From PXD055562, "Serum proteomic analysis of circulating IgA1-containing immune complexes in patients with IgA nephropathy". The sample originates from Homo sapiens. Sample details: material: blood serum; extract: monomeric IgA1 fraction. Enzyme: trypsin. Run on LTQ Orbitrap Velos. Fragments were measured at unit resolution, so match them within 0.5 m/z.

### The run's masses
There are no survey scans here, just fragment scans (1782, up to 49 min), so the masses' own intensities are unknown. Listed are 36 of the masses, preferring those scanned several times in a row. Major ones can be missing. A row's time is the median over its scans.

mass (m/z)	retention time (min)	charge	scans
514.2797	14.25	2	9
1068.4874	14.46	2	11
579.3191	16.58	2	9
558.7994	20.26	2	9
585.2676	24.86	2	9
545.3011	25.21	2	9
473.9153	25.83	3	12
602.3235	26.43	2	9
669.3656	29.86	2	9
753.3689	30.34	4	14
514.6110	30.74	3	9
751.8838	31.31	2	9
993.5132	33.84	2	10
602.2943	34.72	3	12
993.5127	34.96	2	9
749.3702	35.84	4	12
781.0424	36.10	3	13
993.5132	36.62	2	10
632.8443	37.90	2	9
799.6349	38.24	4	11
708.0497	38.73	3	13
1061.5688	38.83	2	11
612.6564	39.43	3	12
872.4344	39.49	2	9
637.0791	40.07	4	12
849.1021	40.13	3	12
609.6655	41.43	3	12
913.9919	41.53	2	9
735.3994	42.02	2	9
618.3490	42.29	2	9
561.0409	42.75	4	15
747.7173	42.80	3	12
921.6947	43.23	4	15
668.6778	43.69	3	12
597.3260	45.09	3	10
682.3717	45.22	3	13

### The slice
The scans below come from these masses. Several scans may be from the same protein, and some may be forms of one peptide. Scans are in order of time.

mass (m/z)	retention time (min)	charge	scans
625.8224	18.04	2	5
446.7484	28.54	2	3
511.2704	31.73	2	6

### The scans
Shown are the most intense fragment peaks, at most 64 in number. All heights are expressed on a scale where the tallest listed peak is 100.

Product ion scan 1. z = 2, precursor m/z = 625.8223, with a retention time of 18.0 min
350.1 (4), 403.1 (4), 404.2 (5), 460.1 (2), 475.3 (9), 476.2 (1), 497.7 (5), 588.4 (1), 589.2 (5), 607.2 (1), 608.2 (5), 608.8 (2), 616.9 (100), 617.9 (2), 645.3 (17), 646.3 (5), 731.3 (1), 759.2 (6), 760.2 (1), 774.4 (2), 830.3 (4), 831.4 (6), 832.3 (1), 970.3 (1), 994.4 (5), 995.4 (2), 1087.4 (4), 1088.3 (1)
Peptide call: KFGADDKNEVK
Certainty: 0.65
Source protein: Synaptotagmin-4 (SYT4, Q9H2B2), if the peptide is right
What each peak is: 404.2 = b_4, 616.9 = prec-H2O²⁺, 830.3 = y_7-NH3, 1087.4 = b_10-NH3, 1088.3 = b_10-NH3+i

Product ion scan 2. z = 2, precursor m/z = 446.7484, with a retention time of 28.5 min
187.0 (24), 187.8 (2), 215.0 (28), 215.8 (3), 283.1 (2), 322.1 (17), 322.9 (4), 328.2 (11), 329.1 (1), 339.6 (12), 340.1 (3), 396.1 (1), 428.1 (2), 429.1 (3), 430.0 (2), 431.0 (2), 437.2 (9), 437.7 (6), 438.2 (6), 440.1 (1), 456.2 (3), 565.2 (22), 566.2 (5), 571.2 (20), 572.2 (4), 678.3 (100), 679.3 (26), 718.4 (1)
Peptide call: TLLQDFR
Certainty: 0.99
Source protein: Protein AMBP (AMBP, P02760)
What each peak is: 187.0 = a_2, 215.0 = b_2, 322.1 = y_2, 328.2 = b_3, 339.6 = y_5²⁺, 437.2 = y_3, 437.7 = prec-H2O²⁺, 456.2 = b_4, 565.2 = y_4, 566.2 = y_4+i, 571.2 = b_5, 572.2 = b_5+i, 678.3 = y_5, 679.3 = y_5+i, 718.4 = b_6

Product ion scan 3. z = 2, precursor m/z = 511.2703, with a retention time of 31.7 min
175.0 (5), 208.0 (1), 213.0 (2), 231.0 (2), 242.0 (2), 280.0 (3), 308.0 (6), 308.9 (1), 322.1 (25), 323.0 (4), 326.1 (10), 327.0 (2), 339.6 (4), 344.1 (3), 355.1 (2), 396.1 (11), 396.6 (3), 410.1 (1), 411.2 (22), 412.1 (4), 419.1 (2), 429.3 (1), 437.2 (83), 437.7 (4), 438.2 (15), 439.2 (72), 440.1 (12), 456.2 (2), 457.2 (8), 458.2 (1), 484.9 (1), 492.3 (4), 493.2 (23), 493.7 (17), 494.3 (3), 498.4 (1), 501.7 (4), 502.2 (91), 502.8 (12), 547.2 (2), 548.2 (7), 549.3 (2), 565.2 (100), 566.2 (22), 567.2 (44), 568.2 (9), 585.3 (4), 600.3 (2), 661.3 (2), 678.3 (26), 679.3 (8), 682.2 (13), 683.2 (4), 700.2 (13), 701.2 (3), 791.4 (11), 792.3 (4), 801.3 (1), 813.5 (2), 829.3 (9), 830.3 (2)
Against scan 2, this peptide measures about 129.04 Da heavier. Shared peaks include that scan's y_2, y_3, y_4, y_5 and y_5²⁺. Moved by the same mass: scan 2's b_2 to 344.1 (b_3 here), b_3 to 457.2 (b_4 here), b_4 to 585.3 (b_5 here), b_5 to 700.2 (b_6 here).
Peptide call: ETLLQDFR
Certainty: 0.99
Source protein: Protein AMBP (AMBP, P02760)
What each peak is: 175.0 = y_1, 213.0 = b_2-H2O, 231.0 = b_2, 322.1 = y_2, 326.1 = b_3-H2O, 339.6 = y_5²⁺, 344.1 = b_3, 396.1 = y_6²⁺, 437.2 = y_3, 439.2 = b_4-H2O, 440.1 = b_4-H2O+i, 457.2 = b_4, 458.2 = b_4+i, 502.2 = prec-H2O²⁺, 547.2 = y_4-H2O, 548.2 = y_4-NH3, 549.3 = y_4-NH3+i, 565.2 = y_4, 566.2 = y_4+i, 567.2 = b_5-H2O, 585.3 = b_5, 661.3 = y_5-NH3, 678.3 = y_5, 679.3 = y_5+i, 682.2 = b_6-H2O, 700.2 = b_6, 701.2 = b_6+i, 791.4 = y_6, 792.3 = y_6+i, 829.3 = b_7-H2O

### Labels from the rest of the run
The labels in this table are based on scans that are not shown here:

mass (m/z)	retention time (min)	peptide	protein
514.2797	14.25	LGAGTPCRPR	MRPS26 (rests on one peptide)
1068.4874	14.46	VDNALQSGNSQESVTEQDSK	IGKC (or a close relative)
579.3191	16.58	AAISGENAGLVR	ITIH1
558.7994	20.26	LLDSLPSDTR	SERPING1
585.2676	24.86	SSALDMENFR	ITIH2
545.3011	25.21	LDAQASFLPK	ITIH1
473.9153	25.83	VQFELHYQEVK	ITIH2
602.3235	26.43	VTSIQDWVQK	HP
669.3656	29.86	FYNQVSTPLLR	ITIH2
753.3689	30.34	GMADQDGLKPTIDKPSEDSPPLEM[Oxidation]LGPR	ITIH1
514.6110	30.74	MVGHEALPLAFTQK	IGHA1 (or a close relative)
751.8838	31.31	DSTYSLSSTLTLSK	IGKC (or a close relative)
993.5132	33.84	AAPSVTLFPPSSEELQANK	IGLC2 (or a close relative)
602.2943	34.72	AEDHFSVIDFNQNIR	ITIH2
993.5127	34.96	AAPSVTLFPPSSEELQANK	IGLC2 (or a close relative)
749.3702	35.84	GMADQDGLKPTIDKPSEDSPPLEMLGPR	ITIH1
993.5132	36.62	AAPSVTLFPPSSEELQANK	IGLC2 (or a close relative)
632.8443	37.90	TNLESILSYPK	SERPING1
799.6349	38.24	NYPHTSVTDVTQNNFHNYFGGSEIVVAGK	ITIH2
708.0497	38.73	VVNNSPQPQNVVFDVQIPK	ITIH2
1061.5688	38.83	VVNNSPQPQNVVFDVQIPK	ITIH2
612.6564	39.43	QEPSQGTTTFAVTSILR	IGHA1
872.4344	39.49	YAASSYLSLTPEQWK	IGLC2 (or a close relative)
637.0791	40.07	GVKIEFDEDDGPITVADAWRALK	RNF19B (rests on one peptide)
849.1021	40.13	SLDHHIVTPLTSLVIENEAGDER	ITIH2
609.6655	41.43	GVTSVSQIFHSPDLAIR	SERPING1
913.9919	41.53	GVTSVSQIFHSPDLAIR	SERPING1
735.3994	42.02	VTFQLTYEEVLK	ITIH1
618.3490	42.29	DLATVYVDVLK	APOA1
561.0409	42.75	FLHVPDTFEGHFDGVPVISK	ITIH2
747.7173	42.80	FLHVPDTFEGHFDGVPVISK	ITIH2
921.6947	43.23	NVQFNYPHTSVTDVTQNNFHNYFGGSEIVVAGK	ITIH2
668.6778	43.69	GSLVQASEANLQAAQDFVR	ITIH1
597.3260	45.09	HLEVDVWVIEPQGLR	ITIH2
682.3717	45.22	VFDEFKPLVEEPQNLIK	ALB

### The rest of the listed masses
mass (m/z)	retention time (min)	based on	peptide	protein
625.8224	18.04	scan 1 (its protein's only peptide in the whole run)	KFGADDKNEVK (uncertain)	SYT4, if the peptide is right (rests on one peptide)
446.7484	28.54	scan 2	TLLQDFR	AMBP
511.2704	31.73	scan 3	ETLLQDFR	AMBP
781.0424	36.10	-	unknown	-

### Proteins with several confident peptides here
- Scans 2 and 3: 2 peptides of Protein AMBP (AMBP, P02760). These scans cover residues 159-166 of its 352 residues.